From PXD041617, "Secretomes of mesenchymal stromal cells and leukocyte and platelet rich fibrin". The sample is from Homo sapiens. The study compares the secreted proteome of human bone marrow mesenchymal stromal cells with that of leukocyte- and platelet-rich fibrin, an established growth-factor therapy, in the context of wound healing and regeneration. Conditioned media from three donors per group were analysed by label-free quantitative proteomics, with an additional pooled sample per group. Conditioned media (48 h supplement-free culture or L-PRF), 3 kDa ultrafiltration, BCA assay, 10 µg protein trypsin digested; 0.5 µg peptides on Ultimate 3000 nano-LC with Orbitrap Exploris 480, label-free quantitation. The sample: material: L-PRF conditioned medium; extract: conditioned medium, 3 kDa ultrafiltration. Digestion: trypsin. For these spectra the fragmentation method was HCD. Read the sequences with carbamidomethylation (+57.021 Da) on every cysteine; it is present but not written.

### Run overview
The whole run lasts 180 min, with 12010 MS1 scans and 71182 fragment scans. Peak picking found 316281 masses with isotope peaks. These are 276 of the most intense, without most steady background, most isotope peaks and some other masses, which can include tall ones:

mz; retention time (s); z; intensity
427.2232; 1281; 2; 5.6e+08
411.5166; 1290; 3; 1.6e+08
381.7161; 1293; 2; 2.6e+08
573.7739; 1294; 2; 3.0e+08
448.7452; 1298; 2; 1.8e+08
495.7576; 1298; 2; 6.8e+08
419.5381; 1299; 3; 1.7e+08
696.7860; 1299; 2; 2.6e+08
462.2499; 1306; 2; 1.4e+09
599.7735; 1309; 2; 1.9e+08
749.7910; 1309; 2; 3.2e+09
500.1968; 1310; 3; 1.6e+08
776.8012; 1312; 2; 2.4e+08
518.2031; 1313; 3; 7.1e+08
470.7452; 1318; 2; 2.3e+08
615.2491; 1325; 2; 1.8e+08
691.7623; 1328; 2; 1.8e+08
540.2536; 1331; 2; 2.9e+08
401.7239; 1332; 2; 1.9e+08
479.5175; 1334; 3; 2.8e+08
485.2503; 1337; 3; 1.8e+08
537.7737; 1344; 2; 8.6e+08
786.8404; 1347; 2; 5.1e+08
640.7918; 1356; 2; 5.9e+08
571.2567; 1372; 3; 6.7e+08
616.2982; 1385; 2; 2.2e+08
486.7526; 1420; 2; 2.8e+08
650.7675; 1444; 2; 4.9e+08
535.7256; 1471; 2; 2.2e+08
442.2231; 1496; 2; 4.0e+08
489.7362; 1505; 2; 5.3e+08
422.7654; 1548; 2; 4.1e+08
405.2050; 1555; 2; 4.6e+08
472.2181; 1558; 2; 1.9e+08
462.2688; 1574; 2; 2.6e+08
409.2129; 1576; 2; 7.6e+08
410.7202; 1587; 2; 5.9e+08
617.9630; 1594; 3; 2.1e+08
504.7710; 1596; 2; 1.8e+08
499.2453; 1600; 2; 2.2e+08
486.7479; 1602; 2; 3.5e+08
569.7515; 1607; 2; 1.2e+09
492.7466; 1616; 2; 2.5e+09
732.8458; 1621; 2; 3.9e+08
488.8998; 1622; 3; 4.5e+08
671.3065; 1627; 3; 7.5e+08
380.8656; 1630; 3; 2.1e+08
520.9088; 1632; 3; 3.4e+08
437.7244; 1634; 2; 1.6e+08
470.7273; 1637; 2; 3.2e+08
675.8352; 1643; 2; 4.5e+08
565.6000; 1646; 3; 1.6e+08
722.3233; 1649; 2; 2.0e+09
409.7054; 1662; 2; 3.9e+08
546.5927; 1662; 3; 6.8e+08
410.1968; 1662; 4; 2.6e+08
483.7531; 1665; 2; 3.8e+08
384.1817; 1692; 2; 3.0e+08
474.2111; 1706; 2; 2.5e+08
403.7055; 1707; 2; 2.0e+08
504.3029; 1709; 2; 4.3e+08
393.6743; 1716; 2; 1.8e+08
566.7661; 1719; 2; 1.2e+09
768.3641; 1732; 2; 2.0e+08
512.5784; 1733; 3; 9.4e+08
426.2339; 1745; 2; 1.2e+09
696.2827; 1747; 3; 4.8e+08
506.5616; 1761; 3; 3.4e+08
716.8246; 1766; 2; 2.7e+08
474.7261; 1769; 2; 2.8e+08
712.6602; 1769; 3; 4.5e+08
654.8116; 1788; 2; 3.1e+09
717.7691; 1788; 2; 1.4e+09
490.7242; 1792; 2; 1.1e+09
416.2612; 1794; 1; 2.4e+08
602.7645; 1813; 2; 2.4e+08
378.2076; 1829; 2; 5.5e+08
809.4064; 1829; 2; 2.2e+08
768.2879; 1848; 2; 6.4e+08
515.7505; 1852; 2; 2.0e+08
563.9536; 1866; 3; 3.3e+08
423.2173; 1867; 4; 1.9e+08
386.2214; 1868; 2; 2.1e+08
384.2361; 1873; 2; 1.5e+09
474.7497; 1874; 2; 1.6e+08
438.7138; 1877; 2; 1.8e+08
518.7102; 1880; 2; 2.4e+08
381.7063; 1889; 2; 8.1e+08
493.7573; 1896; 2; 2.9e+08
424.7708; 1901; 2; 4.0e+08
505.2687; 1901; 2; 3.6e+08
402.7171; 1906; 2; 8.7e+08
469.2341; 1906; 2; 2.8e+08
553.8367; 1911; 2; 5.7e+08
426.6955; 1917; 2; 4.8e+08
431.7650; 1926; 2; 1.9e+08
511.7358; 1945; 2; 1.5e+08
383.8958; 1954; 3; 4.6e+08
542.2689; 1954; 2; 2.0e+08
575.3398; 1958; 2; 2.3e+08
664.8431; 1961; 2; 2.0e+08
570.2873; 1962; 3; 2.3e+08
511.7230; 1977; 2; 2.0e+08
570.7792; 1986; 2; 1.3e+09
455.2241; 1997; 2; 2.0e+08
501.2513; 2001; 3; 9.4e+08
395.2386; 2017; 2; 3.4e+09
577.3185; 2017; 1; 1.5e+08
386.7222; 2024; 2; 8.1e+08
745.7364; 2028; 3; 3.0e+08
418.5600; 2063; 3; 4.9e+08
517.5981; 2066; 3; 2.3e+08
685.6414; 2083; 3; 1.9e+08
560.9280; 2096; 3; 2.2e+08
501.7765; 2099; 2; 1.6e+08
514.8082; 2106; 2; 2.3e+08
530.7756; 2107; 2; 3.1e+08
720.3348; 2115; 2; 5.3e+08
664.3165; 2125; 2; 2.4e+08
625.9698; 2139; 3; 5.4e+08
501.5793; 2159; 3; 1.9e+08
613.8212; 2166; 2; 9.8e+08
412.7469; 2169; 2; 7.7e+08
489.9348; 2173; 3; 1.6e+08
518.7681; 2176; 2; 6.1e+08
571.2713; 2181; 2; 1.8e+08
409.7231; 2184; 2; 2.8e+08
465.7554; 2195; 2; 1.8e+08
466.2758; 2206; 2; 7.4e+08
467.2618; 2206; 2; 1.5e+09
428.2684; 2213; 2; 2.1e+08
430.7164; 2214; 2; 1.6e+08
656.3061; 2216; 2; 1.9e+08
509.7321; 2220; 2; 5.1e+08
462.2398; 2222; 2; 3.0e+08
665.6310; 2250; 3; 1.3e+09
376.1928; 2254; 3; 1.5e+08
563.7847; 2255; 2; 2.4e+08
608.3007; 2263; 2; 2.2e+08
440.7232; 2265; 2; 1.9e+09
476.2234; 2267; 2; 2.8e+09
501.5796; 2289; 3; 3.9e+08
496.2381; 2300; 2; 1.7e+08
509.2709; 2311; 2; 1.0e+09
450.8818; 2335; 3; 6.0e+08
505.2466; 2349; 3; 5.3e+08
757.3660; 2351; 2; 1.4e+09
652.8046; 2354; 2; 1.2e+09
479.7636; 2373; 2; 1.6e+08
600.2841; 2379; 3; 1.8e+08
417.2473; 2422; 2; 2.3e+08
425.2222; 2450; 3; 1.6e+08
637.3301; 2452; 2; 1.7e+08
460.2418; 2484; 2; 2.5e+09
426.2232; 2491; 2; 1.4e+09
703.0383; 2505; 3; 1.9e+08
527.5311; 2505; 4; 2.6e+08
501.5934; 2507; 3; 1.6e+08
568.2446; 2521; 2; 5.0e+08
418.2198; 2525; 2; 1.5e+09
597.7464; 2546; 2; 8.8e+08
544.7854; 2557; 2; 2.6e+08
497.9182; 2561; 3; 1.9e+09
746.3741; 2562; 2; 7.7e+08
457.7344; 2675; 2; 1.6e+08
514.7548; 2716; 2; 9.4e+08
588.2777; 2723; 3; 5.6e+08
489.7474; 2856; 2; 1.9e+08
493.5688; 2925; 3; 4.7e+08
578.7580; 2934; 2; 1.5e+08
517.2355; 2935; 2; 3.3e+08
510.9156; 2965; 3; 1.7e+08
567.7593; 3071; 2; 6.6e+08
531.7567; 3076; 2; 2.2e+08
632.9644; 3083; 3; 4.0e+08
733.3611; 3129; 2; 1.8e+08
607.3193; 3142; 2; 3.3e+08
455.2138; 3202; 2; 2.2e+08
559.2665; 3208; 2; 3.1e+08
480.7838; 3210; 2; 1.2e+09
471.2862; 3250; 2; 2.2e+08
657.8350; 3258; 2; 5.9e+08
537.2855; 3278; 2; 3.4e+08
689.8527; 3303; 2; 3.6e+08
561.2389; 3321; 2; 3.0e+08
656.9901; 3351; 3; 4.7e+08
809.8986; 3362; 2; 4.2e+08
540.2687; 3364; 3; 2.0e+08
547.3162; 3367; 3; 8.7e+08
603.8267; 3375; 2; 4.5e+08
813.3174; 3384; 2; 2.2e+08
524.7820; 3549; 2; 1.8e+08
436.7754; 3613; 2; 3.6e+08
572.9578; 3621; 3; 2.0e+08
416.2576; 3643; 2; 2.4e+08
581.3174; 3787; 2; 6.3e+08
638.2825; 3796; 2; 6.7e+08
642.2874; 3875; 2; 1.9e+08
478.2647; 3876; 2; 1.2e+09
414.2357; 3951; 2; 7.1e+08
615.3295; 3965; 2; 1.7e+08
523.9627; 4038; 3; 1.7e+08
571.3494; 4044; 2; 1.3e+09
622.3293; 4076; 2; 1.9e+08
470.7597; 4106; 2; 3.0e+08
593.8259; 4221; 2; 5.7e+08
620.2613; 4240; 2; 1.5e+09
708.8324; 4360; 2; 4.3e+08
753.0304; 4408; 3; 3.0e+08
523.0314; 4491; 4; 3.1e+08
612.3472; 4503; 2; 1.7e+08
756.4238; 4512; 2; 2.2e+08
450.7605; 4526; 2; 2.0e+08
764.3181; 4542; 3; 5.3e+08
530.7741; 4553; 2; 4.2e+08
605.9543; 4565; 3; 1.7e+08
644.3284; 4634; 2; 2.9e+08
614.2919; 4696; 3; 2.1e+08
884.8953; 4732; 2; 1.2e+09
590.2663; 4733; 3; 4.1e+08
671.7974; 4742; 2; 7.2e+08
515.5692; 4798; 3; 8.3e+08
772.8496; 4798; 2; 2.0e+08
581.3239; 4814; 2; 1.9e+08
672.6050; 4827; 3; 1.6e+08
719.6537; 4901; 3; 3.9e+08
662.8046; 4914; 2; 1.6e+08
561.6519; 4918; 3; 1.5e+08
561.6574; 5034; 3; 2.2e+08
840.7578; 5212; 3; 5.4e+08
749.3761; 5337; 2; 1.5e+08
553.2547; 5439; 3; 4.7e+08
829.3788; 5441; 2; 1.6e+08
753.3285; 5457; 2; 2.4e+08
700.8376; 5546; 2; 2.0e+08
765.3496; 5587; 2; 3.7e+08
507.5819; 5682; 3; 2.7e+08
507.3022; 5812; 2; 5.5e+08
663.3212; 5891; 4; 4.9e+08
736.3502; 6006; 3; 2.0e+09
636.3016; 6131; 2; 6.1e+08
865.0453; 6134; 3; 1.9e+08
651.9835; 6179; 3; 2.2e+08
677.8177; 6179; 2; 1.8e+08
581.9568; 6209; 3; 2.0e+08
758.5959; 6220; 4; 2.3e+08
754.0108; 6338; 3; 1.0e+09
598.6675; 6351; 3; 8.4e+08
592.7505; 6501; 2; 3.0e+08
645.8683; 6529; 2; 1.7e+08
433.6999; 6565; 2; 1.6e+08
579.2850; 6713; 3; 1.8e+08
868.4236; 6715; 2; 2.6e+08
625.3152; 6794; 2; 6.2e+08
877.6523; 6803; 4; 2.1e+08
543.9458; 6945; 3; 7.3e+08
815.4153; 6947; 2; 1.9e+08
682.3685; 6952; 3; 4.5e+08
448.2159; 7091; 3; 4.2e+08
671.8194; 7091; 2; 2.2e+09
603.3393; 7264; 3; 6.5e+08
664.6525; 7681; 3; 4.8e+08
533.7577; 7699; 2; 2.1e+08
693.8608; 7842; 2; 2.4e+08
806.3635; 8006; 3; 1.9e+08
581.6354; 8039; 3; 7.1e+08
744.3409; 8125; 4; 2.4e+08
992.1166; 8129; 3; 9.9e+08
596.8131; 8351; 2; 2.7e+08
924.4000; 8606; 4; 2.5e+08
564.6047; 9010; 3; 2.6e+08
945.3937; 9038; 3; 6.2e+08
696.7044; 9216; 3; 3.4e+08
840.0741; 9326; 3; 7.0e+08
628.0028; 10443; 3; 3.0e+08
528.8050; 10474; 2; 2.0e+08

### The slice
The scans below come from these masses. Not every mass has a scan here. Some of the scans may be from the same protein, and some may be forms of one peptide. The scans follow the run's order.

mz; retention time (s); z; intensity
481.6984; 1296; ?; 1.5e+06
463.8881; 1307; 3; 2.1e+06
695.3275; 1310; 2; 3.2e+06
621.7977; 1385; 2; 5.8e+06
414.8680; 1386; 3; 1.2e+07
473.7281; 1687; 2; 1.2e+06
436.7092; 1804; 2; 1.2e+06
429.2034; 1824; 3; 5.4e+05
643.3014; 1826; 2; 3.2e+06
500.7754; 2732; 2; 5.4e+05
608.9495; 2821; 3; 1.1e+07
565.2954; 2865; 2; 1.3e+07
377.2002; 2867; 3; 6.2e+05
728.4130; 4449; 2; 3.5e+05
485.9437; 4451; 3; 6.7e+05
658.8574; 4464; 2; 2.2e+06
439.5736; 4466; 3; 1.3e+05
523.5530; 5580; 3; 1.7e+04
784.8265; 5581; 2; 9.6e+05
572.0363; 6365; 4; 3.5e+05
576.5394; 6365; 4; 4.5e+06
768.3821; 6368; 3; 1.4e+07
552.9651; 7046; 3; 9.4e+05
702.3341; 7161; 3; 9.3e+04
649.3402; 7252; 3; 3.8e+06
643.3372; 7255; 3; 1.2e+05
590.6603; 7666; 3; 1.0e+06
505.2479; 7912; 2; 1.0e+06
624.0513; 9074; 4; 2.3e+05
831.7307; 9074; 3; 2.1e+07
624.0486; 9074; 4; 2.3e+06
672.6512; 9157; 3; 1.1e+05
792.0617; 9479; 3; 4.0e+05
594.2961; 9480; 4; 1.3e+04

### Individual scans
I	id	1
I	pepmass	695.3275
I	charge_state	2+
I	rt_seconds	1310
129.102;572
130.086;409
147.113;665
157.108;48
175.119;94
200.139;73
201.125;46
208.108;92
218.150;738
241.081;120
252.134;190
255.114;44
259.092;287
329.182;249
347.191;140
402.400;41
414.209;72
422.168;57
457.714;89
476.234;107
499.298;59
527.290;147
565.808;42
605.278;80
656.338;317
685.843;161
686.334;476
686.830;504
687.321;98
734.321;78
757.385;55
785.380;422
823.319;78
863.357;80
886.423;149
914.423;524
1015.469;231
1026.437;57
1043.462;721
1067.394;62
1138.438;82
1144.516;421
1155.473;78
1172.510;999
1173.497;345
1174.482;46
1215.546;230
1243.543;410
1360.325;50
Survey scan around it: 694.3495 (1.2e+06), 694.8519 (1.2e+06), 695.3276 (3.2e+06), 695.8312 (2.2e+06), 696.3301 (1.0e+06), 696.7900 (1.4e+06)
Possible identities:
1. REQLEEEEEAK 99%
From: Myosin-9 (MYH9, P35579)
Fragment ions: 129.10 is y1-H2O+; 130.09 is y1-NH3+; 147.11 is y1+; 200.14 is y2-H2O+; 201.13 is y2-NH3+; 218.15 is y2+; 241.08 is internal EE-H2O; 259.09 is internal EE; 329.18 is y3-H2O+; 347.19 is y3+; 414.21 is b3+; 457.71 is b7++; 476.23 is y4+; 499.30 is a4+; 527.29 is b4+; 605.28 is y5+; 656.34 is b5+; 734.32 is y6+; 757.39 is a6+; 785.38 is b6+; 863.36 is y7+; 886.42 is a7+; 914.42 is b7+; 1015.47 is a8+; 1026.44 is b8-NH3+; 1043.46 is b8+; 1144.52 is a9+; 1155.47 is b9-NH3+; 1172.51 is b9+; 1215.55 is y10-H2O+; 1243.54 is b10+

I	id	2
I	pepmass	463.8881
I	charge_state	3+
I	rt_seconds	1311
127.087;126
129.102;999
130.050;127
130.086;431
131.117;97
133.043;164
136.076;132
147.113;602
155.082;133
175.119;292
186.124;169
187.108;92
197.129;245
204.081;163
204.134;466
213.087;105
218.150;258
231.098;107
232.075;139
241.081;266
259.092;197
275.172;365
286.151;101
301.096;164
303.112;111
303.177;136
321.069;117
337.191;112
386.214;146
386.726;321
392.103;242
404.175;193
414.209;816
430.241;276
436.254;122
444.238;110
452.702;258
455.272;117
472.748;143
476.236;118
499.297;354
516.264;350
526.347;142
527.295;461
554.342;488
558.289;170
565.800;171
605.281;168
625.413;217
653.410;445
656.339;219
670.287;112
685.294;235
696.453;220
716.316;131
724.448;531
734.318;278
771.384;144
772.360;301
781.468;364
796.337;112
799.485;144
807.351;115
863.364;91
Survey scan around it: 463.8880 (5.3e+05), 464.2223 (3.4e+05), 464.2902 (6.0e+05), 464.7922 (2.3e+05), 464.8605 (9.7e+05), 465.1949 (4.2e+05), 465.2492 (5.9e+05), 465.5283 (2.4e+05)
The same neutral mass as scan 1, in a different charge state and at about the same time. The peaks in common include scan 1's b4+, b5+, y1+, y2+, y4+, y5+, y6+ and y7+.
Possible identities:
1. REQLEEEEEAK 99%
From: Myosin-9 (MYH9, P35579)
Fragment ions: 129.10 is y1-H2O+; 130.09 is y1-NH3+; 147.11 is y1+; 218.15 is y2+; 286.15 is b2+; 386.21 is a3+; 414.21 is b3+; 476.24 is y4+; 499.30 is a4+; 527.30 is b4+; 605.28 is y5+; 656.34 is b5+; 716.32 is y6-H2O+; 734.32 is y6+; 863.36 is y7+

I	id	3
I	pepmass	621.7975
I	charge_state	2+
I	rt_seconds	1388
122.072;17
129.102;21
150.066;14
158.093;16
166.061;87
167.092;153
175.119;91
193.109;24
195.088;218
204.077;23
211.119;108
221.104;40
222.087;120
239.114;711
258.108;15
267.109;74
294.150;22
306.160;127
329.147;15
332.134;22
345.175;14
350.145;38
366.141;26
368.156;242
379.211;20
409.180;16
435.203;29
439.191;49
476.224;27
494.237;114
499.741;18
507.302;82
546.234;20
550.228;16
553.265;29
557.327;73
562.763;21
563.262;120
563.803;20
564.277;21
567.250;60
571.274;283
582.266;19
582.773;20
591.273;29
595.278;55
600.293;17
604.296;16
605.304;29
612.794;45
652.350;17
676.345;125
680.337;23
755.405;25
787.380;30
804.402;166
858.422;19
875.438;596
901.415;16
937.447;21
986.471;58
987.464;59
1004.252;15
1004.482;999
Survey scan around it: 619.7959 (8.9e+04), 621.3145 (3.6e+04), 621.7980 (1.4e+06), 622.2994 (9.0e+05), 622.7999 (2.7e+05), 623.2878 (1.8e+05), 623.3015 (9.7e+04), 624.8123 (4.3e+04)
Possible identities:
1. THEAQIQEMR 99%
From: Myosin-9 (MYH9, P35579)
Fragment ions: 158.09 is y1-NH3+; 175.12 is y1+; 211.12 is a2+; 221.10 is b2-H2O+; 239.11 is b2+; 258.11 is internal QE; 267.11 is internal HE; 306.16 is y2+; 329.15 is internal EAQ; 350.15 is b3-H2O+; 368.16 is b3+; 435.20 is y3+; 439.19 is b4+; 494.24 is y8-NH3++; 546.23 is y4-NH3+; 550.23 is b5-NH3+; 562.76 is y9-NH3++; 563.26 is y4+; 567.25 is b5+; 571.27 is y9++; 612.79 is prec-H2O++; 676.35 is y5+; 680.34 is b6+; 787.38 is y6-NH3+; 804.40 is y6+; 875.44 is y7+; 986.47 is y8-H2O+; 987.46 is y8-NH3+; 1004.48 is y8+

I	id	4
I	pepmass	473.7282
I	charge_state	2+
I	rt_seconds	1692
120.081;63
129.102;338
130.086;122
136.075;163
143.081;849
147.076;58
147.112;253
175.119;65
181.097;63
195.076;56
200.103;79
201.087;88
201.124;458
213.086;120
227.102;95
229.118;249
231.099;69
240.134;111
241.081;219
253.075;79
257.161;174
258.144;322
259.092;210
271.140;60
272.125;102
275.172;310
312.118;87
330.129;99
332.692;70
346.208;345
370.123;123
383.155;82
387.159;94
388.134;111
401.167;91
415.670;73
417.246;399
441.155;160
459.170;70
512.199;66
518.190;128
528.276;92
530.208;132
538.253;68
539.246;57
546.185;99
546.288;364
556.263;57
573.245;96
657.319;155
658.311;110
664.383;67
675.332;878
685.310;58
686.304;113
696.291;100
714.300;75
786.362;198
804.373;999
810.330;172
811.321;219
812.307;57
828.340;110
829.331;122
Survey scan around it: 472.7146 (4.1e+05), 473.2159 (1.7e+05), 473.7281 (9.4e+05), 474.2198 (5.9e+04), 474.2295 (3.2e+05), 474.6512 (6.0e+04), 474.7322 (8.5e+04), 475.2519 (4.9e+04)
Possible identities:
1. [Carbamyl]-VEEEAAQK 85%
From: Myosin-9 (MYH9, P35579)
Fragment ions: 129.10 is y1-H2O+; 130.09 is y1-NH3+; 143.08 is b1+; 147.11 is y1+; 200.10 is internal AQ; 201.09 is internal EA; 231.10 is internal EE-CO; 241.08 is internal EE-H2O; 257.16 is y2-H2O+; 258.14 is y2-NH3+; 259.09 is internal EE; 271.14 is internal AAQ; 272.13 is b2+; 275.17 is y2+; 312.12 is internal EEA-H2O; 330.13 is internal EEA; 346.21 is y3+; 370.12 is internal EEE-H2O; 383.16 is b3-H2O+; 388.13 is internal EEE; 401.17 is b3+; 417.25 is y4+; 459.17 is internal EEEA; 512.20 is b4-H2O+; 528.28 is y5-H2O+; 530.21 is b4+; 546.29 is y5+; 657.32 is y6-H2O+; 675.33 is y6+; 786.36 is y7-H2O+; 804.37 is y7+

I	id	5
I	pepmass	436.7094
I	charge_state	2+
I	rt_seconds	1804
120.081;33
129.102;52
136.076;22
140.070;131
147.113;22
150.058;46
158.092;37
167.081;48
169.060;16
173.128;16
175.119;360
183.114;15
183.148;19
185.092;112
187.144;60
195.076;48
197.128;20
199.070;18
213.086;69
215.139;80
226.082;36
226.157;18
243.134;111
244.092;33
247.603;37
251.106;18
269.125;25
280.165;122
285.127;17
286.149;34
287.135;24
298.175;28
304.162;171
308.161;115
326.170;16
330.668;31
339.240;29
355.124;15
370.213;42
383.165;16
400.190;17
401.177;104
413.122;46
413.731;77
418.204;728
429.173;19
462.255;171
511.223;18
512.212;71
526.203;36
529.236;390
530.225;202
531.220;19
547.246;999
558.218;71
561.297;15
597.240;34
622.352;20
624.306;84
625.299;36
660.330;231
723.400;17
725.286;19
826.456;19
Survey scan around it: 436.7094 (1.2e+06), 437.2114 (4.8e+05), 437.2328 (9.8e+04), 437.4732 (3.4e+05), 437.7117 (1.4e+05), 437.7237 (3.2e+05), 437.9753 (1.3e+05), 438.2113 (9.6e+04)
Possible identities:
1. [Gln->pyro-Glu]-QTLENER 95%
From: Myosin-9 (MYH9, P35579)
Fragment ions: 158.09 is y1-NH3+; 175.12 is y1+; 185.09 is a2+; 187.14 is internal TL-CO; 195.08 is b2-H2O+; 197.13 is internal TL-H2O; 213.09 is b2+; 215.14 is internal TL; 226.08 is internal EN-H2O; 243.13 is internal LE; 244.09 is internal EN; 286.15 is y2-H2O+; 287.14 is y2-NH3+; 298.18 is a3+; 304.16 is y2+; 308.16 is b3-H2O+; 326.17 is b3+; 330.67 is y5++; 400.19 is y3-H2O+; 401.18 is y3-NH3+; 418.20 is y3+; 529.24 is y4-H2O+; 530.23 is y4-NH3+; 547.25 is y4+; 660.33 is y5+

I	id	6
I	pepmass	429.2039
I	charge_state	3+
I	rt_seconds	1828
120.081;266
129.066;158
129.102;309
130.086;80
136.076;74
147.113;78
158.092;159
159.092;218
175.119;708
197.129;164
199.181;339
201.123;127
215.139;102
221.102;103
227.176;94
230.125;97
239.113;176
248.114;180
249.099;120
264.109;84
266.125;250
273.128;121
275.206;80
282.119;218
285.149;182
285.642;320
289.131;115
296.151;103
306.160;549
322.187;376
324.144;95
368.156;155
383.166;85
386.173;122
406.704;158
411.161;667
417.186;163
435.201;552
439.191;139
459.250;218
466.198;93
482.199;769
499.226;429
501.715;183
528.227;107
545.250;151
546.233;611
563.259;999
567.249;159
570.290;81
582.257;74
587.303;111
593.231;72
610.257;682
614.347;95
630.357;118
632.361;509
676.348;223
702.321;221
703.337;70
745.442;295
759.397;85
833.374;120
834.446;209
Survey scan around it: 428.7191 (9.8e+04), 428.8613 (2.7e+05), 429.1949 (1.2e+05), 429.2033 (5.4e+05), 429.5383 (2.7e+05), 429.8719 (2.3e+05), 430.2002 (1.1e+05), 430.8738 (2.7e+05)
Against scan 3, the neutral mass is about 43.01 Da heavier. The peaks in common include that scan's y1+, y2+, y3+, y4+ and y5+. Moved by the same mass: scan 3's b2+ to 282.12, b3+ to 411.16, b4+ to 482.20, b5+ to 610.26.
Possible identities:
1. [Carbamyl]-THEAQIQEMR 85%
From: Myosin-9 (MYH9, P35579)
Fragment ions: 158.09 is y1-NH3+; 175.12 is y1+; 264.11 is b2-H2O+; 273.13 is y4-H2O++; 282.12 is b2+; 289.13 is y2-NH3+; 306.16 is y2+; 383.17 is a3+; 411.16 is b3+; 417.19 is y3-H2O+; 435.20 is y3+; 482.20 is b4+; 545.25 is y4-H2O+; 546.23 is y4-NH3+; 563.26 is y4+; 593.23 is b5-NH3+; 610.26 is b5+; 676.35 is y5+

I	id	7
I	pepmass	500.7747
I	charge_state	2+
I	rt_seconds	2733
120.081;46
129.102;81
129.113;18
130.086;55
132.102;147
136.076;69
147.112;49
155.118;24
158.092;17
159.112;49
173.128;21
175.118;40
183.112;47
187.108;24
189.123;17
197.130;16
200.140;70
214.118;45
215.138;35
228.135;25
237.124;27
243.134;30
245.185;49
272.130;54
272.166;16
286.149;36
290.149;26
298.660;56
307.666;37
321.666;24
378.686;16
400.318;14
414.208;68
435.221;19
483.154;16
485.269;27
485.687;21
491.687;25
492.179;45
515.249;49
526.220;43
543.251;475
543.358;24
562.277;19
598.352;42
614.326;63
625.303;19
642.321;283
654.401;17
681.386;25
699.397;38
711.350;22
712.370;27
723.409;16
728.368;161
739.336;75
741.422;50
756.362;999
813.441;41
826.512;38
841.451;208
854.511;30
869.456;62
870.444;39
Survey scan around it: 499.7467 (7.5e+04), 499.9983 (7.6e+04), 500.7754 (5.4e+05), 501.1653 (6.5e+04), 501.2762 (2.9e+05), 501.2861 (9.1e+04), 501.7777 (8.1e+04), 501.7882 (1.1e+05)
Possible identities:
1. REQEVNIL 98%
From: Myosin-9 (MYH9, P35579)
Fragment ions: 129.11 is a1+; 132.10 is y1+; 200.14 is internal NI-CO; 214.12 is internal VN; 228.14 is internal NI; 245.19 is y2+; 272.13 is b4++; 286.15 is b2+; 321.67 is b5++; 378.69 is b6++; 414.21 is b3+; 435.22 is b7++; 526.22 is b4-NH3+; 543.25 is b4+; 614.33 is a5+; 625.30 is b5-NH3+; 642.32 is b5+; 728.37 is a6+; 739.34 is b6-NH3+; 756.36 is b6+; 841.45 is a7+; 869.46 is b7+

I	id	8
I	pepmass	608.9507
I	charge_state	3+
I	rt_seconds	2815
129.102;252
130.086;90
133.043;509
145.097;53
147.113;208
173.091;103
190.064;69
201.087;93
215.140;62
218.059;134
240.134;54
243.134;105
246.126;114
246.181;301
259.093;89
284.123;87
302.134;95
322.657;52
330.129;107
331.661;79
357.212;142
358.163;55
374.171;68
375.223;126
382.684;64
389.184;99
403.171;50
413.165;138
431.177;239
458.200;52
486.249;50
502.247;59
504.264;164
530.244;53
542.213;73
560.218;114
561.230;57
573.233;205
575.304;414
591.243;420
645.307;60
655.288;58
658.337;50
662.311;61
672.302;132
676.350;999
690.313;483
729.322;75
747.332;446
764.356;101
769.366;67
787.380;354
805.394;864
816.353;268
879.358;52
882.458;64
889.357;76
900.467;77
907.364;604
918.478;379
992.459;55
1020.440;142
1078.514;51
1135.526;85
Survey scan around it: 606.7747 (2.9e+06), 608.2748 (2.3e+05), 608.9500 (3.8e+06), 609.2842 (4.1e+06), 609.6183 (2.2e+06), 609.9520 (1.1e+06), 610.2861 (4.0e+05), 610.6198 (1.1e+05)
Possible identities:
1. KMEDSVGCLETAEEVK 99%
From: Myosin-9 (MYH9, P35579)
Fragment ions: 129.10 is y1-H2O+; 130.09 is y1-NH3+; 133.04 is imm. C(cam); 145.10 is internal TA-CO; 147.11 is y1+; 173.09 is internal TA; 190.06 is internal GC-CO; 201.09 is internal AE; 215.14 is internal LE-CO; 218.06 is internal GC; 243.13 is internal LE; 246.18 is y2+; 259.09 is internal EE; 284.12 is internal DSV-H2O; 302.13 is internal DSV; 330.13 is internal AEE; 357.21 is y3-H2O+; 358.16 is internal EEV; 374.17 is b7++; 375.22 is y3+; 389.18 is b3+; 431.18 is internal EDSV; 504.26 is y4+; 573.23 is b5-H2O+; 575.30 is y5+; 591.24 is b5+; 658.34 is y6-H2O+; 672.30 is b6-H2O+; 676.35 is y6+; 690.31 is b6+; 729.32 is b7-H2O+; 747.33 is b7+; 787.38 is y7-H2O+; 805.39 is y7+; 889.36 is b8-H2O+; 900.47 is y8-H2O+; 907.36 is b8+; 918.48 is y8+; 992.46 is a9+; 1020.44 is b9+; 1078.51 is y9+; 1135.53 is y10+

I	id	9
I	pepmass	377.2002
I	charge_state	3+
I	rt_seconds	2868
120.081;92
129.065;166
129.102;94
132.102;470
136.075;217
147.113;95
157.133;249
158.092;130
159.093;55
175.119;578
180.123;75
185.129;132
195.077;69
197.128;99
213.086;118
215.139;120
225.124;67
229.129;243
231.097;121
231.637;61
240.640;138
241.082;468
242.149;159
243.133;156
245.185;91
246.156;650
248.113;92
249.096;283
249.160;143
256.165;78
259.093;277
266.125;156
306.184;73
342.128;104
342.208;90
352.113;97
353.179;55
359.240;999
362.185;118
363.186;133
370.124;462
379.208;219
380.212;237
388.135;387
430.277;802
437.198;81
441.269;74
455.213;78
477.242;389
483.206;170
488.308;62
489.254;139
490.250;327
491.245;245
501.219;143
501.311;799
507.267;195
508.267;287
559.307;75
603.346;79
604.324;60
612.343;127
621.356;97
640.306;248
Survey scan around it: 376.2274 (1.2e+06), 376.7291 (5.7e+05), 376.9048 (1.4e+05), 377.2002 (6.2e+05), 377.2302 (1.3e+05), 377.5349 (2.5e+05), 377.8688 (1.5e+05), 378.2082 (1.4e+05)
Possible identities:
1. EEELQAALAR 99%
From: Myosin-9 (MYH9, P35579) (or a close relative)
Fragment ions: 157.13 is internal AL-CO; 158.09 is y1-NH3+; 175.12 is y1+; 180.12 is y3++; 185.13 is internal AL; 215.14 is internal EL-CO; 225.12 is internal EL-H2O; 229.13 is y2-NH3+; 231.10 is a2+; 241.08 is b2-H2O+; 242.15 is internal LQ; 243.13 is internal EL; 246.16 is y2+; 256.17 is internal AAL; 259.09 is b2+; 359.24 is y3+; 370.12 is b3-H2O+; 388.14 is b3+; 430.28 is y4+; 483.21 is b4-H2O+; 501.22 is b4+; 501.31 is y5+; 612.34 is y6-NH3+

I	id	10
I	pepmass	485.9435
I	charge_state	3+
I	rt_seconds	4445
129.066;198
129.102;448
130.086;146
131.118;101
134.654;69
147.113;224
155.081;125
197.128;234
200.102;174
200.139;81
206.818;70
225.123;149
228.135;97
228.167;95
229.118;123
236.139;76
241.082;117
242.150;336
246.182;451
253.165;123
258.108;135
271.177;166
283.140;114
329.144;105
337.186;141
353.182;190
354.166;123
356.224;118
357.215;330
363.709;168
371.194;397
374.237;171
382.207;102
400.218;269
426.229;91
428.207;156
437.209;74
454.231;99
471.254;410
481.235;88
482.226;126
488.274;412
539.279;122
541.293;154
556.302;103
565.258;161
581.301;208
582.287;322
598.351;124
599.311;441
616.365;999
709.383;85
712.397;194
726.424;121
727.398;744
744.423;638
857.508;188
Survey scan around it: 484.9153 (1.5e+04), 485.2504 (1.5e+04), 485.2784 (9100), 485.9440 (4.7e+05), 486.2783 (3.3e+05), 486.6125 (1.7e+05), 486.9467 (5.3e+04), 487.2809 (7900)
Possible identities:
1. [Carbamyl]-KVEAQLQELQVK 90%
From: Myosin-9 (MYH9, P35579)
Fragment ions: 129.10 is y1-H2O+; 130.09 is y1-NH3+; 147.11 is y1+; 200.10 is internal AQ; 200.14 is internal QV-CO; 228.14 is internal QV; 229.12 is internal VE; 242.15 is internal QL; 246.18 is y2+; 253.17 is b2-H2O+; 258.11 is internal QE; 271.18 is b2+; 329.14 is internal EAQ; 353.18 is internal LQE-H2O; 357.22 is y3-NH3+; 363.71 is y6-H2O++; 371.19 is internal LQE; 374.24 is y3+; 382.21 is b3-H2O+; 400.22 is b3+; 454.23 is b4-NH3+; 471.25 is b4+; 581.30 is b5-H2O+; 582.29 is b5-NH3+; 598.35 is y5-H2O+; 599.31 is b5+; 616.37 is y5+; 712.40 is b6+; 727.40 is y6-NH3+; 744.42 is y6+; 857.51 is y7+

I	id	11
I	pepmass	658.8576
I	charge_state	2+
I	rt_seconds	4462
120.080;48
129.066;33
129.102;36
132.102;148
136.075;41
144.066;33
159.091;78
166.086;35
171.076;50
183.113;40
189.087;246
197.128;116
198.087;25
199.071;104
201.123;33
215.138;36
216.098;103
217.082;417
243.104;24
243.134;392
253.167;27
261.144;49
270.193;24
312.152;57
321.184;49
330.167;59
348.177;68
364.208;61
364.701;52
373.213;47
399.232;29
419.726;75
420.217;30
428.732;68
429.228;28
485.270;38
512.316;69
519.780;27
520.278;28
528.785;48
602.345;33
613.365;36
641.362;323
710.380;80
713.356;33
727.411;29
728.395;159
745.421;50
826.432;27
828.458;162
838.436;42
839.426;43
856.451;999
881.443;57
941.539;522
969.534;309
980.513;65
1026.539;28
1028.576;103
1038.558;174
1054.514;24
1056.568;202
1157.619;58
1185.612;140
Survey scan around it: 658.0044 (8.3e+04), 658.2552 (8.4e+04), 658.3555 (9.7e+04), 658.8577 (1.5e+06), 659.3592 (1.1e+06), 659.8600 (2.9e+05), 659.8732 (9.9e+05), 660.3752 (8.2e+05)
Possible identities:
1. IRELESQISEL 99%
From: Myosin-9 (MYH9, P35579)
Fragment ions: 132.10 is y1+; 183.11 is internal IS-H2O; 189.09 is internal ES-CO; 198.09 is internal SQ-H2O; 199.07 is internal ES-H2O; 201.12 is internal IS; 216.10 is internal SQ; 217.08 is internal ES; 243.13 is y2-H2O+; 253.17 is b2-NH3+; 261.14 is y2+; 270.19 is b2+; 321.18 is b5++; 330.17 is y3-H2O+; 348.18 is y3+; 364.70 is b6++; 399.23 is b3+; 419.73 is b7-H2O++; 420.22 is b7-NH3++; 428.73 is b7++; 485.27 is b8++; 512.32 is b4+; 519.78 is b9-H2O++; 520.28 is b9-NH3++; 528.79 is b9++; 613.37 is a5+; 641.36 is b5+; 710.38 is b6-H2O+; 728.40 is b6+; 828.46 is a7+; 838.44 is b7-H2O+; 839.43 is b7-NH3+; 856.45 is b7+; 941.54 is a8+; 969.53 is b8+; 1028.58 is a9+; 1038.56 is b9-H2O+; 1056.57 is b9+; 1157.62 is a10+; 1185.61 is b10+

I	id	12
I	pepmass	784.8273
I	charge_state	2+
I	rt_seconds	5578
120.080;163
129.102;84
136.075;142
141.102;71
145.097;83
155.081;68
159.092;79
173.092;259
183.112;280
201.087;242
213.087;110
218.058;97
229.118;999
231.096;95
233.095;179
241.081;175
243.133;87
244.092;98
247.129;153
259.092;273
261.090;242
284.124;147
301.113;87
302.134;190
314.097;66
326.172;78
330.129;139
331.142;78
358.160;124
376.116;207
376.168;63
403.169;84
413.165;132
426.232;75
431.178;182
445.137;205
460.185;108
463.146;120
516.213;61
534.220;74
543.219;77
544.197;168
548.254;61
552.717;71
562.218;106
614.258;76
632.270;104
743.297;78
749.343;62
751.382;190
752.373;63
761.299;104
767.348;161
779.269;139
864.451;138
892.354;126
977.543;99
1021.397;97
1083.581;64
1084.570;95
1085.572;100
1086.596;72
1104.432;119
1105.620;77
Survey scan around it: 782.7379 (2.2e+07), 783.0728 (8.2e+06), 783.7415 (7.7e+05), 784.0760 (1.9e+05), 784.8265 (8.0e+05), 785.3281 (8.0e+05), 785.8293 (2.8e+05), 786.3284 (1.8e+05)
Possible identities:
1. MEDSVGCLETAEEV 99%
From: Myosin-9 (MYH9, P35579)
Fragment ions: 229.12 is y2-H2O+; 233.10 is a2+; 247.13 is y2+; 261.09 is b2+; 284.12 is internal DSV-H2O; 302.13 is internal DSV; 330.13 is internal AEE; 331.14 is internal GCL; 358.16 is y3-H2O+; 376.12 is b3+; 376.17 is y3+; 431.18 is internal EDSV; 445.14 is b4-H2O+; 460.19 is internal GCLE; 463.15 is b4+; 534.22 is a5+; 548.25 is y5+; 562.22 is b5+; 779.27 is b7+; 892.35 is b8+; 1021.40 is b9+; 1104.43 is b10-H2O+

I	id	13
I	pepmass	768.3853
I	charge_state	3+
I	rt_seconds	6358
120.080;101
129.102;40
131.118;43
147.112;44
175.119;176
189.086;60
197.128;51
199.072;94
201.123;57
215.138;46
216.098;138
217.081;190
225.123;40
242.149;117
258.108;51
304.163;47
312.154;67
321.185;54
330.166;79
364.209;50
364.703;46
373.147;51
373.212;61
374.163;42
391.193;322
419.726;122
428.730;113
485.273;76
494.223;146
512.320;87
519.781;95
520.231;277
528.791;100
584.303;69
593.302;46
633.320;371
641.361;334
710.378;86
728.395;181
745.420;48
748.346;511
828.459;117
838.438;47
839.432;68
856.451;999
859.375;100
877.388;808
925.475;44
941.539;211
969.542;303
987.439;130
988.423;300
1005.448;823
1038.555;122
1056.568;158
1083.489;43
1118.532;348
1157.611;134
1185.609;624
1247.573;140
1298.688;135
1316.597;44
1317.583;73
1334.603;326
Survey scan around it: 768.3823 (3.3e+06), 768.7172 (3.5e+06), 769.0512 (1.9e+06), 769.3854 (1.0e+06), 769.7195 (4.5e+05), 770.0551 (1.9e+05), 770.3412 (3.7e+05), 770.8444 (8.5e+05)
Compared with scan 11, this peptide measures about 986.43 Da heavier. The peaks in common include that scan's b6++, b7+, b7++, b8+, b8++, b9+, b9++ and b10+. Moved by the same mass: that scan's y1+ to 1118.53 (y9+ here), y2+ to 1247.57 (y10+ here), y3+ to 1334.60 (y11+ here).
Possible identities:
1. IRELESQISELQEDLESER 99%
From: Myosin-9 (MYH9, P35579)
Fragment ions: 175.12 is y1+; 189.09 is internal ES-CO; 199.07 is internal ES-H2O; 201.12 is internal IS; 216.10 is internal SQ; 217.08 is internal ES; 242.15 is internal QI; 258.11 is internal QE; 304.16 is y2+; 312.15 is internal LES-H2O; 321.19 is b5++; 330.17 is internal LES; 364.70 is b6++; 374.16 is y3-NH3+; 391.19 is y3+; 419.73 is b7-H2O++; 428.73 is b7++; 485.27 is b8++; 494.22 is y8-H2O++; 512.32 is b4+; 519.78 is b9-H2O++; 520.23 is y4+; 528.79 is b9++; 584.30 is b10-H2O++; 593.30 is b10++; 633.32 is y5+; 641.36 is b5+; 710.38 is b6-H2O+; 728.40 is b6+; 748.35 is y6+; 828.46 is a7+; 838.44 is b7-H2O+; 839.43 is b7-NH3+; 856.45 is b7+; 859.38 is y7-H2O+; 877.39 is y7+; 941.54 is a8+; 969.54 is b8+; 987.44 is y8-H2O+; 988.42 is y8-NH3+; 1005.45 is y8+; 1038.56 is b9-H2O+; 1056.57 is b9+; 1118.53 is y9+; 1157.61 is a10+; 1185.61 is b10+; 1247.57 is y10+; 1298.69 is b11+; 1316.60 is y11-H2O+; 1317.58 is y11-NH3+; 1334.60 is y11+

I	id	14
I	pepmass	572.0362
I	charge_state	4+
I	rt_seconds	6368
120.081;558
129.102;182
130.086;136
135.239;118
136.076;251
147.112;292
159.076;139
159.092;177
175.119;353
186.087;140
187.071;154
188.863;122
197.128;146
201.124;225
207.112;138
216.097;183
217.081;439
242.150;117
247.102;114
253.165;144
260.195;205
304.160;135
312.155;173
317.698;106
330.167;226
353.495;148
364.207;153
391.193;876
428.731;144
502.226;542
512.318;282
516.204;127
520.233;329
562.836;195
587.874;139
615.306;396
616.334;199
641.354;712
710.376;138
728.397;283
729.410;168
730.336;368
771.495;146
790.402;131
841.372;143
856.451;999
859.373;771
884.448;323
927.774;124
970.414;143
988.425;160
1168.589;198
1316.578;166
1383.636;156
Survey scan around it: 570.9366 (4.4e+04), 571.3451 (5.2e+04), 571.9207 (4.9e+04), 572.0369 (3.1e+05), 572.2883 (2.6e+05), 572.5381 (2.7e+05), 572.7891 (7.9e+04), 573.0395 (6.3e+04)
Compared with scan 13, this peptide measures about 18.02 Da lighter. Shared peaks include scan 13's b4+, b5+, b6+, b7+, b7++, y1+, y2+ and y3+. Moved by the same mass: scan 13's y5+ to 615.31, y6+ to 730.34, y7+ to 859.37, y11+ to 1316.58.
Possible identities:
1. IRELESQISELQEDLE[Dehydrated]SER 80%
2. IRELESQISELQED[Dehydrated]LESER 5%
From: Myosin-9 (MYH9, P35579)
Fragment ions (first sequence): 175.12 is y1+; 201.12 is internal IS; 216.10 is internal SQ; 217.08 is internal ES; 242.15 is internal QI; 253.17 is b2-NH3+; 304.16 is y2+; 312.16 is internal LE[Dehydrated]S; 330.17 is internal LES; 391.19 is y3+; 428.73 is b7++; 502.23 is y4+; 512.32 is b4+; 615.31 is y5+; 641.35 is b5+; 710.38 is b6-H2O+; 728.40 is b6+; 730.34 is y6+; 841.37 is y7-H2O+; 856.45 is b7+; 859.37 is y7+; 970.41 is y8-NH3+; 1168.59 is b10-NH3+; 1316.58 is y11+

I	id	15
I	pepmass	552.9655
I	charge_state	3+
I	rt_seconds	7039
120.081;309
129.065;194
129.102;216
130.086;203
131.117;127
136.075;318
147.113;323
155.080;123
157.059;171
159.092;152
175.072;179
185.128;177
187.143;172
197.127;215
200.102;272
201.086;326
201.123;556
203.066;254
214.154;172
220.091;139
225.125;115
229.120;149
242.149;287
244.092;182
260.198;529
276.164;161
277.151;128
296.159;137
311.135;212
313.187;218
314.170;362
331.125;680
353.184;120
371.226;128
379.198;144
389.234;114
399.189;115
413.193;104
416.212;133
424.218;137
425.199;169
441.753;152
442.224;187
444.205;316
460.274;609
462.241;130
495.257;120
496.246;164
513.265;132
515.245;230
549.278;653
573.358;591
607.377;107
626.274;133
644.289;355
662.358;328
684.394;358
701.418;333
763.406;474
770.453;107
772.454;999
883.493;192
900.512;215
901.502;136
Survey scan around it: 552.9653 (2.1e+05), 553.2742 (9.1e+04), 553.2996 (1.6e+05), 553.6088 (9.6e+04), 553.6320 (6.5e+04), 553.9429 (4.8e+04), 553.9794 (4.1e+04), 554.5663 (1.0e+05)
Possible identities:
1. SDQIAELQAQIAELK 99%
From: Myosin-9 (MYH9, P35579)
Fragment ions: 129.10 is y1-H2O+; 130.09 is y1-NH3+; 147.11 is y1+; 175.07 is a2+; 185.13 is internal IA; 200.10 is internal QA; 201.09 is internal AE; 203.07 is b2+; 214.15 is internal QI-CO; 242.15 is internal QI; 244.09 is internal DQ; 260.20 is y2+; 296.16 is internal IAE-H2O; 313.19 is internal QIA; 314.17 is internal IAE; 331.13 is b3+; 371.23 is y3-H2O+; 389.23 is y3+; 416.21 is a4+; 441.75 is y8-H2O++; 444.21 is b4+; 460.27 is y4+; 515.25 is b5+; 573.36 is y5+; 626.27 is b6-H2O+; 644.29 is b6+; 684.39 is y6-NH3+; 701.42 is y6+; 772.45 is y7+; 883.49 is y8-NH3+; 900.51 is y8+

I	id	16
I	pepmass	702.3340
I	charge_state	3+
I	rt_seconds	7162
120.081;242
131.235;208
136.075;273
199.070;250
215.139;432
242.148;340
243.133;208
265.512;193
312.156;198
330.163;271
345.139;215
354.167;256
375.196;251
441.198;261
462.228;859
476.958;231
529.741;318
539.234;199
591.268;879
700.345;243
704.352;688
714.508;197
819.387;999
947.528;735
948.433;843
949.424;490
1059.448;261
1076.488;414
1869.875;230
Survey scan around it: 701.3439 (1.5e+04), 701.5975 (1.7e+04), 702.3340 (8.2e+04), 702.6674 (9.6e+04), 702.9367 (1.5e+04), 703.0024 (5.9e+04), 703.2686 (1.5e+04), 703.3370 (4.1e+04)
Possible identities:
1. ELESQISELQEDLESERA 99%
From: Myosin-9 (MYH9, P35579)
Fragment ions: 215.14 is a2+; 242.15 is internal QI; 243.13 is b2+; 312.16 is internal LES-H2O; 330.16 is internal LES; 345.14 is internal ESQ; 354.17 is b3-H2O+; 375.20 is y3+; 441.20 is b4-H2O+; 462.23 is y4+; 529.74 is y9-H2O++; 591.27 is y5+; 700.35 is b6+; 704.35 is y6+; 819.39 is y7+; 948.43 is y8+; 1059.45 is y9-NH3+; 1076.49 is y9+

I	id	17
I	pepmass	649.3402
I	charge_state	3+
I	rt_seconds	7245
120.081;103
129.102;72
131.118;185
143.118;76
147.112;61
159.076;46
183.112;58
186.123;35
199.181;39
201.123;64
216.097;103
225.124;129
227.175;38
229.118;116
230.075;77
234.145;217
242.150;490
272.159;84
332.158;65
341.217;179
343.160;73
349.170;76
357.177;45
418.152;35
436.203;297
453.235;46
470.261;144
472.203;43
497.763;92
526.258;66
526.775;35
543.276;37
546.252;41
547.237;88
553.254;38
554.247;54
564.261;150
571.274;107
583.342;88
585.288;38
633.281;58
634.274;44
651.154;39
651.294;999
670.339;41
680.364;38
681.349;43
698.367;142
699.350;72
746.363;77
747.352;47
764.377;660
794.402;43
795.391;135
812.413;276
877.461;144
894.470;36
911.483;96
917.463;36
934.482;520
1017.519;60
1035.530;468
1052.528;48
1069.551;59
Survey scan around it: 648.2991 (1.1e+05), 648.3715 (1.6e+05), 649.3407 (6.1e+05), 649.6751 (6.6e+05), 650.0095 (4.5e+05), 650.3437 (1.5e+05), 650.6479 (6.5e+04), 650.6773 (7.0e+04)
Possible identities:
1. LQVELDNVTGLLSQSDSK 99%
From: Myosin-9 (MYH9, P35579)
Fragment ions: 129.10 is y1-H2O+; 147.11 is y1+; 159.08 is internal TG; 183.11 is internal VT-H2O; 199.18 is internal LL-CO; 201.12 is internal VT; 216.10 is internal SQ; 225.12 is b2-NH3+; 227.18 is internal LL; 229.12 is internal VE; 230.08 is internal DN; 234.15 is y2+; 242.15 is b2+; 272.16 is internal TGL; 341.22 is b3+; 343.16 is internal LDN; 349.17 is y3+; 357.18 is internal QVE; 436.20 is y4+; 453.24 is b4-NH3+; 470.26 is b4+; 472.20 is internal ELDN; 546.25 is y5-H2O+; 547.24 is y5-NH3+; 564.26 is y5+; 583.34 is b5+; 633.28 is y6-H2O+; 651.29 is y6+; 680.36 is b6-H2O+; 681.35 is b6-NH3+; 698.37 is b6+; 746.36 is y7-H2O+; 747.35 is y7-NH3+; 764.38 is y7+; 794.40 is b7-H2O+; 795.39 is b7-NH3+; 812.41 is b7+; 877.46 is y8+; 911.48 is b8+; 917.46 is y9-NH3+; 934.48 is y9+; 1017.52 is y10-H2O+; 1035.53 is y10+; 1052.53 is b10-NH3+; 1069.55 is b10+

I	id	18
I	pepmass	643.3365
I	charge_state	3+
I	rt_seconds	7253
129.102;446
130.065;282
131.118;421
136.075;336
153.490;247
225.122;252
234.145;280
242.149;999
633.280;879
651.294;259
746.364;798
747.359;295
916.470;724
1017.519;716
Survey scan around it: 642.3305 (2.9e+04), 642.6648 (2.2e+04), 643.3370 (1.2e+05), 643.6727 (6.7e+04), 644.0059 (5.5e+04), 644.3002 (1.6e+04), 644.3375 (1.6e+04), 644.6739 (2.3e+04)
Possible identities:
1. LQVELDNVTGLLSQSD[Dehydrated]SK 15%
2. LQVELDNVTGLLS[Dehydrated]QSDSK 15%
3. LQVELDNVTGLLSQS[Dehydrated]DSK 10%
From: Myosin-9 (MYH9, P35579), if the peptide is right
Fragment ions (first sequence): 129.10 is y1-H2O+; 225.12 is b2-NH3+; 234.15 is y2+; 242.15 is b2+; 633.28 is y6+; 746.36 is y7+; 916.47 is y9+; 1017.52 is y10+

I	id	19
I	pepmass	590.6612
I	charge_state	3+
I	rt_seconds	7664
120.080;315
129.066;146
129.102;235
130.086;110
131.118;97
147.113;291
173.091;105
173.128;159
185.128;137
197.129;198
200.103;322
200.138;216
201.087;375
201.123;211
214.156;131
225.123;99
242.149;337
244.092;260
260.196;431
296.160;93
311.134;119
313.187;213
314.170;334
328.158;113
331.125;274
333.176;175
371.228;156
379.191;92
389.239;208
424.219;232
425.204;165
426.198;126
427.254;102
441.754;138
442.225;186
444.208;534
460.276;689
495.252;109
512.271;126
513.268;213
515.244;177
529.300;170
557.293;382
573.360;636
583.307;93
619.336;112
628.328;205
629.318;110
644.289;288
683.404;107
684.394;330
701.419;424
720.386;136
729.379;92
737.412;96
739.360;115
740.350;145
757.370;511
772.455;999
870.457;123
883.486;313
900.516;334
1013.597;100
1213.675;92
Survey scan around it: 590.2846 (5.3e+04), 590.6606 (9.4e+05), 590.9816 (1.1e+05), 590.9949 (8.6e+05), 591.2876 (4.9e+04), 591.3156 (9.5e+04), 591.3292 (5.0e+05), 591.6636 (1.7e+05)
Compared with scan 15, this peptide measures about 113.09 Da heavier. Shared peaks include scan 15's y1+, y2+, y3+, y4+, y5+, y6+, y7+ and y8+. Moved by the same mass: that scan's b3+ to 444.21 (b4+ here), b4+ to 557.29 (b5+ here), b5+ to 628.33 (b6+ here), b6+ to 757.37 (b7+ here).
Possible identities:
1. LSDQIAELQAQIAELK 99%
From: Myosin-9 (MYH9, P35579)
Fragment ions: 129.10 is y1-H2O+; 130.09 is y1-NH3+; 147.11 is y1+; 173.09 is internal AE-CO; 173.13 is a2+; 185.13 is internal IA; 200.10 is internal QA; 201.09 is internal AE; 201.12 is b2+; 214.16 is internal QI-CO; 242.15 is internal QI; 244.09 is internal DQ; 260.20 is y2+; 296.16 is internal IAE-H2O; 313.19 is internal QIA; 314.17 is internal IAE; 331.13 is internal SDQ; 371.23 is y3-H2O+; 389.24 is y3+; 426.20 is b4-H2O+; 427.25 is internal IAEL; 441.75 is y8-H2O++; 444.21 is b4+; 460.28 is y4+; 529.30 is a5+; 557.29 is b5+; 573.36 is y5+; 628.33 is b6+; 683.40 is y6-H2O+; 684.39 is y6-NH3+; 701.42 is y6+; 729.38 is a7+; 739.36 is b7-H2O+; 740.35 is b7-NH3+; 757.37 is b7+; 772.46 is y7+; 870.46 is b8+; 883.49 is y8-NH3+; 900.52 is y8+; 1013.60 is y9+; 1213.68 is y11+

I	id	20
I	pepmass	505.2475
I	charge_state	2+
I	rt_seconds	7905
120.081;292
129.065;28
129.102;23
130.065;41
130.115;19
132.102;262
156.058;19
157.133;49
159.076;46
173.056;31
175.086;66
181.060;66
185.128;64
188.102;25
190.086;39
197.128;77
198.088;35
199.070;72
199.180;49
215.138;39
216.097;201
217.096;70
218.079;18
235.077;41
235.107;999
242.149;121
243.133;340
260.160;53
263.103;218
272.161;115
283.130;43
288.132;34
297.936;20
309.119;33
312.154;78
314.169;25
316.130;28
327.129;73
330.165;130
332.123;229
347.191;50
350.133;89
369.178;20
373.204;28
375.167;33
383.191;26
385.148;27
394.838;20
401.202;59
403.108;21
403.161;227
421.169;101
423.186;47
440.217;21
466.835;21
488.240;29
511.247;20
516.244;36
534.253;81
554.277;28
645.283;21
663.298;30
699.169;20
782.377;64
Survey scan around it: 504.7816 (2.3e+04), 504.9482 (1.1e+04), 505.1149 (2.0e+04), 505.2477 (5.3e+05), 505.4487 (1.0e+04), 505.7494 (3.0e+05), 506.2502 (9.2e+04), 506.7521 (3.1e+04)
Possible identities:
1. DFSALESQL 99%
From: Myosin-9 (MYH9, P35579)
Fragment ions: 120.08 is imm. F; 132.10 is y1+; 157.13 is internal AL-CO; 159.08 is internal SA; 185.13 is internal AL; 188.10 is internal SQ-CO; 198.09 is internal SQ-H2O; 216.10 is internal SQ; 235.11 is a2+; 242.15 is y2-H2O+; 243.13 is y2-NH3+; 260.16 is y2+; 263.10 is b2+; 272.16 is internal SAL; 314.17 is internal ALE; 330.17 is y3-NH3+; 332.12 is b3-H2O+; 347.19 is y3+; 350.13 is b3+; 401.20 is internal SALE; 403.16 is b4-H2O+; 421.17 is b4+; 516.24 is b5-H2O+; 534.25 is b5+; 645.28 is b6-H2O+; 663.30 is b6+

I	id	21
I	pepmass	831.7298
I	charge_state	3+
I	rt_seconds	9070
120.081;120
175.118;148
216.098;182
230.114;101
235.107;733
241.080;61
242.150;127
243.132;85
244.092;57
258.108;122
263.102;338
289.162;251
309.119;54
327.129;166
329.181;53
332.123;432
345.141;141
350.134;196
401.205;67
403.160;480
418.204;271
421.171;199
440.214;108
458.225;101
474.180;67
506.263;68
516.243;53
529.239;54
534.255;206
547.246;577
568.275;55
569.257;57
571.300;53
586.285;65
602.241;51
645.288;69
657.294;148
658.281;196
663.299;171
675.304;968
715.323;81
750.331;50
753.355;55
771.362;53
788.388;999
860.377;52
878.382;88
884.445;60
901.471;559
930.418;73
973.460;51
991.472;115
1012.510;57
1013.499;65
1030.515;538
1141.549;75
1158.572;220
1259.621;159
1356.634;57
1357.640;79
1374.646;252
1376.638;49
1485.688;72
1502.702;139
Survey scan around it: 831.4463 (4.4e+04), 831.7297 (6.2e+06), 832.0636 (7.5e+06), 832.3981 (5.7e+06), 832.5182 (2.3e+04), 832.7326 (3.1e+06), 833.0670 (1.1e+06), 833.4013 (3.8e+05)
Compared with scan 20, this peptide measures about 1483.69 Da heavier. Shared peaks include that scan's b2+, b3+, b4+, b5+ and b6+.
Possible identities:
1. DFSALESQLQDTQELLQEENR 99%
From: Myosin-9 (MYH9, P35579)
Fragment ions: 120.08 is imm. F; 175.12 is y1+; 216.10 is internal SQ; 230.11 is internal TQ; 235.11 is a2+; 242.15 is internal QL; 243.13 is internal LE; 244.09 is internal QD; 258.11 is internal QE; 263.10 is b2+; 289.16 is y2+; 327.13 is internal ESQ-H2O; 329.18 is internal SQL; 332.12 is b3-H2O+; 345.14 is internal ESQ; 350.13 is b3+; 401.21 is internal SALE; 403.16 is b4-H2O+; 418.20 is y3+; 421.17 is b4+; 458.23 is internal LESQ; 474.18 is internal DTQE; 506.26 is a5+; 516.24 is b5-H2O+; 529.24 is y4-H2O+; 534.26 is b5+; 547.25 is y4+; 645.29 is b6-H2O+; 657.29 is y5-H2O+; 658.28 is y5-NH3+; 663.30 is b6+; 675.30 is y5+; 750.33 is b7+; 771.36 is y6-NH3+; 788.39 is y6+; 860.38 is b8-H2O+; 878.38 is b8+; 884.45 is y7-NH3+; 901.47 is y7+; 973.46 is b9-H2O+; 991.47 is b9+; 1012.51 is y8-H2O+; 1030.52 is y8+; 1141.55 is y9-NH3+; 1158.57 is y9+; 1259.62 is y10+; 1356.63 is y11-H2O+; 1357.64 is y11-H2O+ isotope; 1374.65 is y11+; 1485.69 is y12-NH3+; 1502.70 is y12+

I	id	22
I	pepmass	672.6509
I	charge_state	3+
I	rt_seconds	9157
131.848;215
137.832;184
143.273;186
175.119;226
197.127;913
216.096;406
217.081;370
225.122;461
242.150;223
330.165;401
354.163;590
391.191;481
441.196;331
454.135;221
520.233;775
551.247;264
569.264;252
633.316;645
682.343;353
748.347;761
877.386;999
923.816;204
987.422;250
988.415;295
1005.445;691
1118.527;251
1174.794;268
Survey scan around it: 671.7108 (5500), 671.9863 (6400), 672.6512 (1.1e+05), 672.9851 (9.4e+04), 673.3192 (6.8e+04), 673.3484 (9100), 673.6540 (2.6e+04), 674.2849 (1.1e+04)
Relative to scan 13, this peptide measures about 287.20 Da lighter. Recurring here: that scan's y1+, y3+, y4+, y5+, y6+, y7+, y8+ and y9+. Shifted by that mass: scan 13's b4+ to 225.12 (b2+ here), b5+ to 354.16 (b3+ here), b6+ to 441.20 (b4+ here), b8+ to 682.34 (b6+ here).
Possible identities:
1. [Glu->pyro-Glu]-ELESQISELQEDLESER 75%
From: Myosin-9 (MYH9, P35579), if the peptide is right
Fragment ions: 175.12 is y1+; 197.13 is a2+; 216.10 is internal SQ; 217.08 is internal ES; 225.12 is b2+; 242.15 is internal QI; 330.17 is internal LES; 354.16 is b3+; 391.19 is y3+; 441.20 is b4+; 520.23 is y4+; 551.25 is b5-H2O+; 633.32 is y5+; 682.34 is b6+; 748.35 is y6+; 877.39 is y7+; 987.42 is y8-H2O+; 988.42 is y8-NH3+; 1005.45 is y8+; 1118.53 is y9+

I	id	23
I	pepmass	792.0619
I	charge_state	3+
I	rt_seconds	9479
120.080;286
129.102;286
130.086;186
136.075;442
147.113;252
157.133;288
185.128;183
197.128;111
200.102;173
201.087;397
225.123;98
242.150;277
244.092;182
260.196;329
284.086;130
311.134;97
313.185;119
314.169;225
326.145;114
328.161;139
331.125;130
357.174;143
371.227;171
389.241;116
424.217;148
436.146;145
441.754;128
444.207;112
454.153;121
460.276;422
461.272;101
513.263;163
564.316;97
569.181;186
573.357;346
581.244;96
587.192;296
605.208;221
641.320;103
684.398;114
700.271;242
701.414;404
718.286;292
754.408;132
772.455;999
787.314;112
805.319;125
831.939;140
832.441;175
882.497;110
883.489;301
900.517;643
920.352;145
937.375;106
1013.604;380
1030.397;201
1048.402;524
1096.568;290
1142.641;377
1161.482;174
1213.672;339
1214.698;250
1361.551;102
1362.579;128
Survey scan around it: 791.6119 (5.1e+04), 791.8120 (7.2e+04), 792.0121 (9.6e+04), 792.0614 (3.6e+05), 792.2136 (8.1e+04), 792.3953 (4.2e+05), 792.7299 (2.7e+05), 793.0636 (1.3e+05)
Compared with scan 19, this peptide measures about 604.20 Da heavier. Recurring here: that scan's y3+, y4+, y5+, y6+, y7+, y8+, y9+ and y11+. Moved by the same mass: scan 19's b2+ to 805.32 (b8+ here), b4+ to 1048.40 (b10+ here), b5+ to 1161.48 (b11+ here), b7+ to 1361.55 (b13+ here).
Possible identities:
1. EGDSTDLSDQIAELQAQIAELK 99%
From: Myosin-9 (MYH9, P35579)
Fragment ions: 129.10 is y1-H2O+; 130.09 is y1-NH3+; 147.11 is y1+; 157.13 is internal IA-CO; 185.13 is internal IA; 200.10 is internal QA; 201.09 is internal AE; 242.15 is internal QI; 244.09 is internal DQ; 260.20 is y2+; 284.09 is b3-H2O+; 313.19 is internal QIA; 314.17 is internal IAE; 328.16 is internal QAQ; 331.13 is internal SDQ; 357.17 is internal DQI; 371.23 is y3-H2O+; 389.24 is y3+; 441.75 is y8-H2O++; 444.21 is internal LSDQ; 460.28 is y4+; 573.36 is y5+; 587.19 is b6-H2O+; 605.21 is b6+; 684.40 is y6-NH3+; 700.27 is b7-H2O+; 701.41 is y6+; 718.29 is b7+; 772.46 is y7+; 787.31 is b8-H2O+; 805.32 is b8+; 882.50 is y8-H2O+; 883.49 is y8-NH3+; 900.52 is y8+; 920.35 is b9+; 1013.60 is y9+; 1030.40 is b10-H2O+; 1048.40 is b10+; 1142.64 is y10+; 1161.48 is b11+; 1213.67 is y11+; 1361.55 is b13+

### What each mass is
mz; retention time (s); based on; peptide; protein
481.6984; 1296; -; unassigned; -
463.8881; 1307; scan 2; REQLEEEEEAK; MYH9
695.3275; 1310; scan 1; REQLEEEEEAK; MYH9
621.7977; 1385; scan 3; THEAQIQEMR; MYH9
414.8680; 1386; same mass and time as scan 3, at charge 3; THEAQIQEMR; MYH9
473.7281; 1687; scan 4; [Carbamyl]-VEEEAAQK; MYH9
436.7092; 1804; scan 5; [Gln->pyro-Glu]-QTLENER; MYH9
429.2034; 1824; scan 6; [Carbamyl]-THEAQIQEMR; MYH9
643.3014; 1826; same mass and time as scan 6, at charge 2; [Carbamyl]-THEAQIQEMR; MYH9
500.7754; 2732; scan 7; REQEVNIL; MYH9
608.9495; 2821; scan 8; KMEDSVGCLETAEEVK; MYH9
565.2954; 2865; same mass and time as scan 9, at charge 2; EEELQAALAR; MYH9 (or a close relative)
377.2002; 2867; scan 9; EEELQAALAR; MYH9 (or a close relative)
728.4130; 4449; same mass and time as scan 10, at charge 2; [Carbamyl]-KVEAQLQELQVK; MYH9
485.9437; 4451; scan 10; [Carbamyl]-KVEAQLQELQVK; MYH9
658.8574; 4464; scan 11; IRELESQISEL; MYH9
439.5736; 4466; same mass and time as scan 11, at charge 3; IRELESQISEL; MYH9
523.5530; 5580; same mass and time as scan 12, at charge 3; MEDSVGCLETAEEV; MYH9
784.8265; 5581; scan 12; MEDSVGCLETAEEV; MYH9
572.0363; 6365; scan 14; IRELESQISELQEDLE[Dehydrated]SER (site uncertain); MYH9
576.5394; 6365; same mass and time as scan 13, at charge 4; IRELESQISELQEDLESER; MYH9
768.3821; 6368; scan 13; IRELESQISELQEDLESER; MYH9
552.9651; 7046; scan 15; SDQIAELQAQIAELK; MYH9
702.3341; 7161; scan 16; ELESQISELQEDLESERA; MYH9
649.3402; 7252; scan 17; LQVELDNVTGLLSQSDSK; MYH9
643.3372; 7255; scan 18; LQVELDNVTGLLSQSD[Dehydrated]SK (only a guess); MYH9, if the peptide is right
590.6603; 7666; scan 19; LSDQIAELQAQIAELK; MYH9
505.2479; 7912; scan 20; DFSALESQL; MYH9
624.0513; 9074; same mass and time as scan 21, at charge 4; DFSALESQLQDTQELLQEENR; MYH9
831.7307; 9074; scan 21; DFSALESQLQDTQELLQEENR; MYH9
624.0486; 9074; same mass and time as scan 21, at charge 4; DFSALESQLQDTQELLQEENR; MYH9
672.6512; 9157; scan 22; [Glu->pyro-Glu]-ELESQISELQEDLESER (uncertain); MYH9, if the peptide is right
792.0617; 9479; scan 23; EGDSTDLSDQIAELQAQIAELK; MYH9
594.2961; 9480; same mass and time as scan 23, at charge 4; EGDSTDLSDQIAELQAQIAELK; MYH9

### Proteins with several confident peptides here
- Scans 1, 2, 3, 4, 5, 6, 7, 8, 9, 10, 11, 12, 13, 14, 15, 16, 17, 19, 20, 21 and 23: 18 peptides of Myosin-9 (MYH9, P35579). These scans cover residues 1054-1075, 1082-1099, 1106-1125, 1165-1172, 1182-1191, 1220-1226, 1249-1260, 1278-1295, 1302-1322, 1342-1352 and 1372-1387 of its 1960 residues. 1 of the peptides could also come from a close relative. Scans 18 and 22 may belong here too.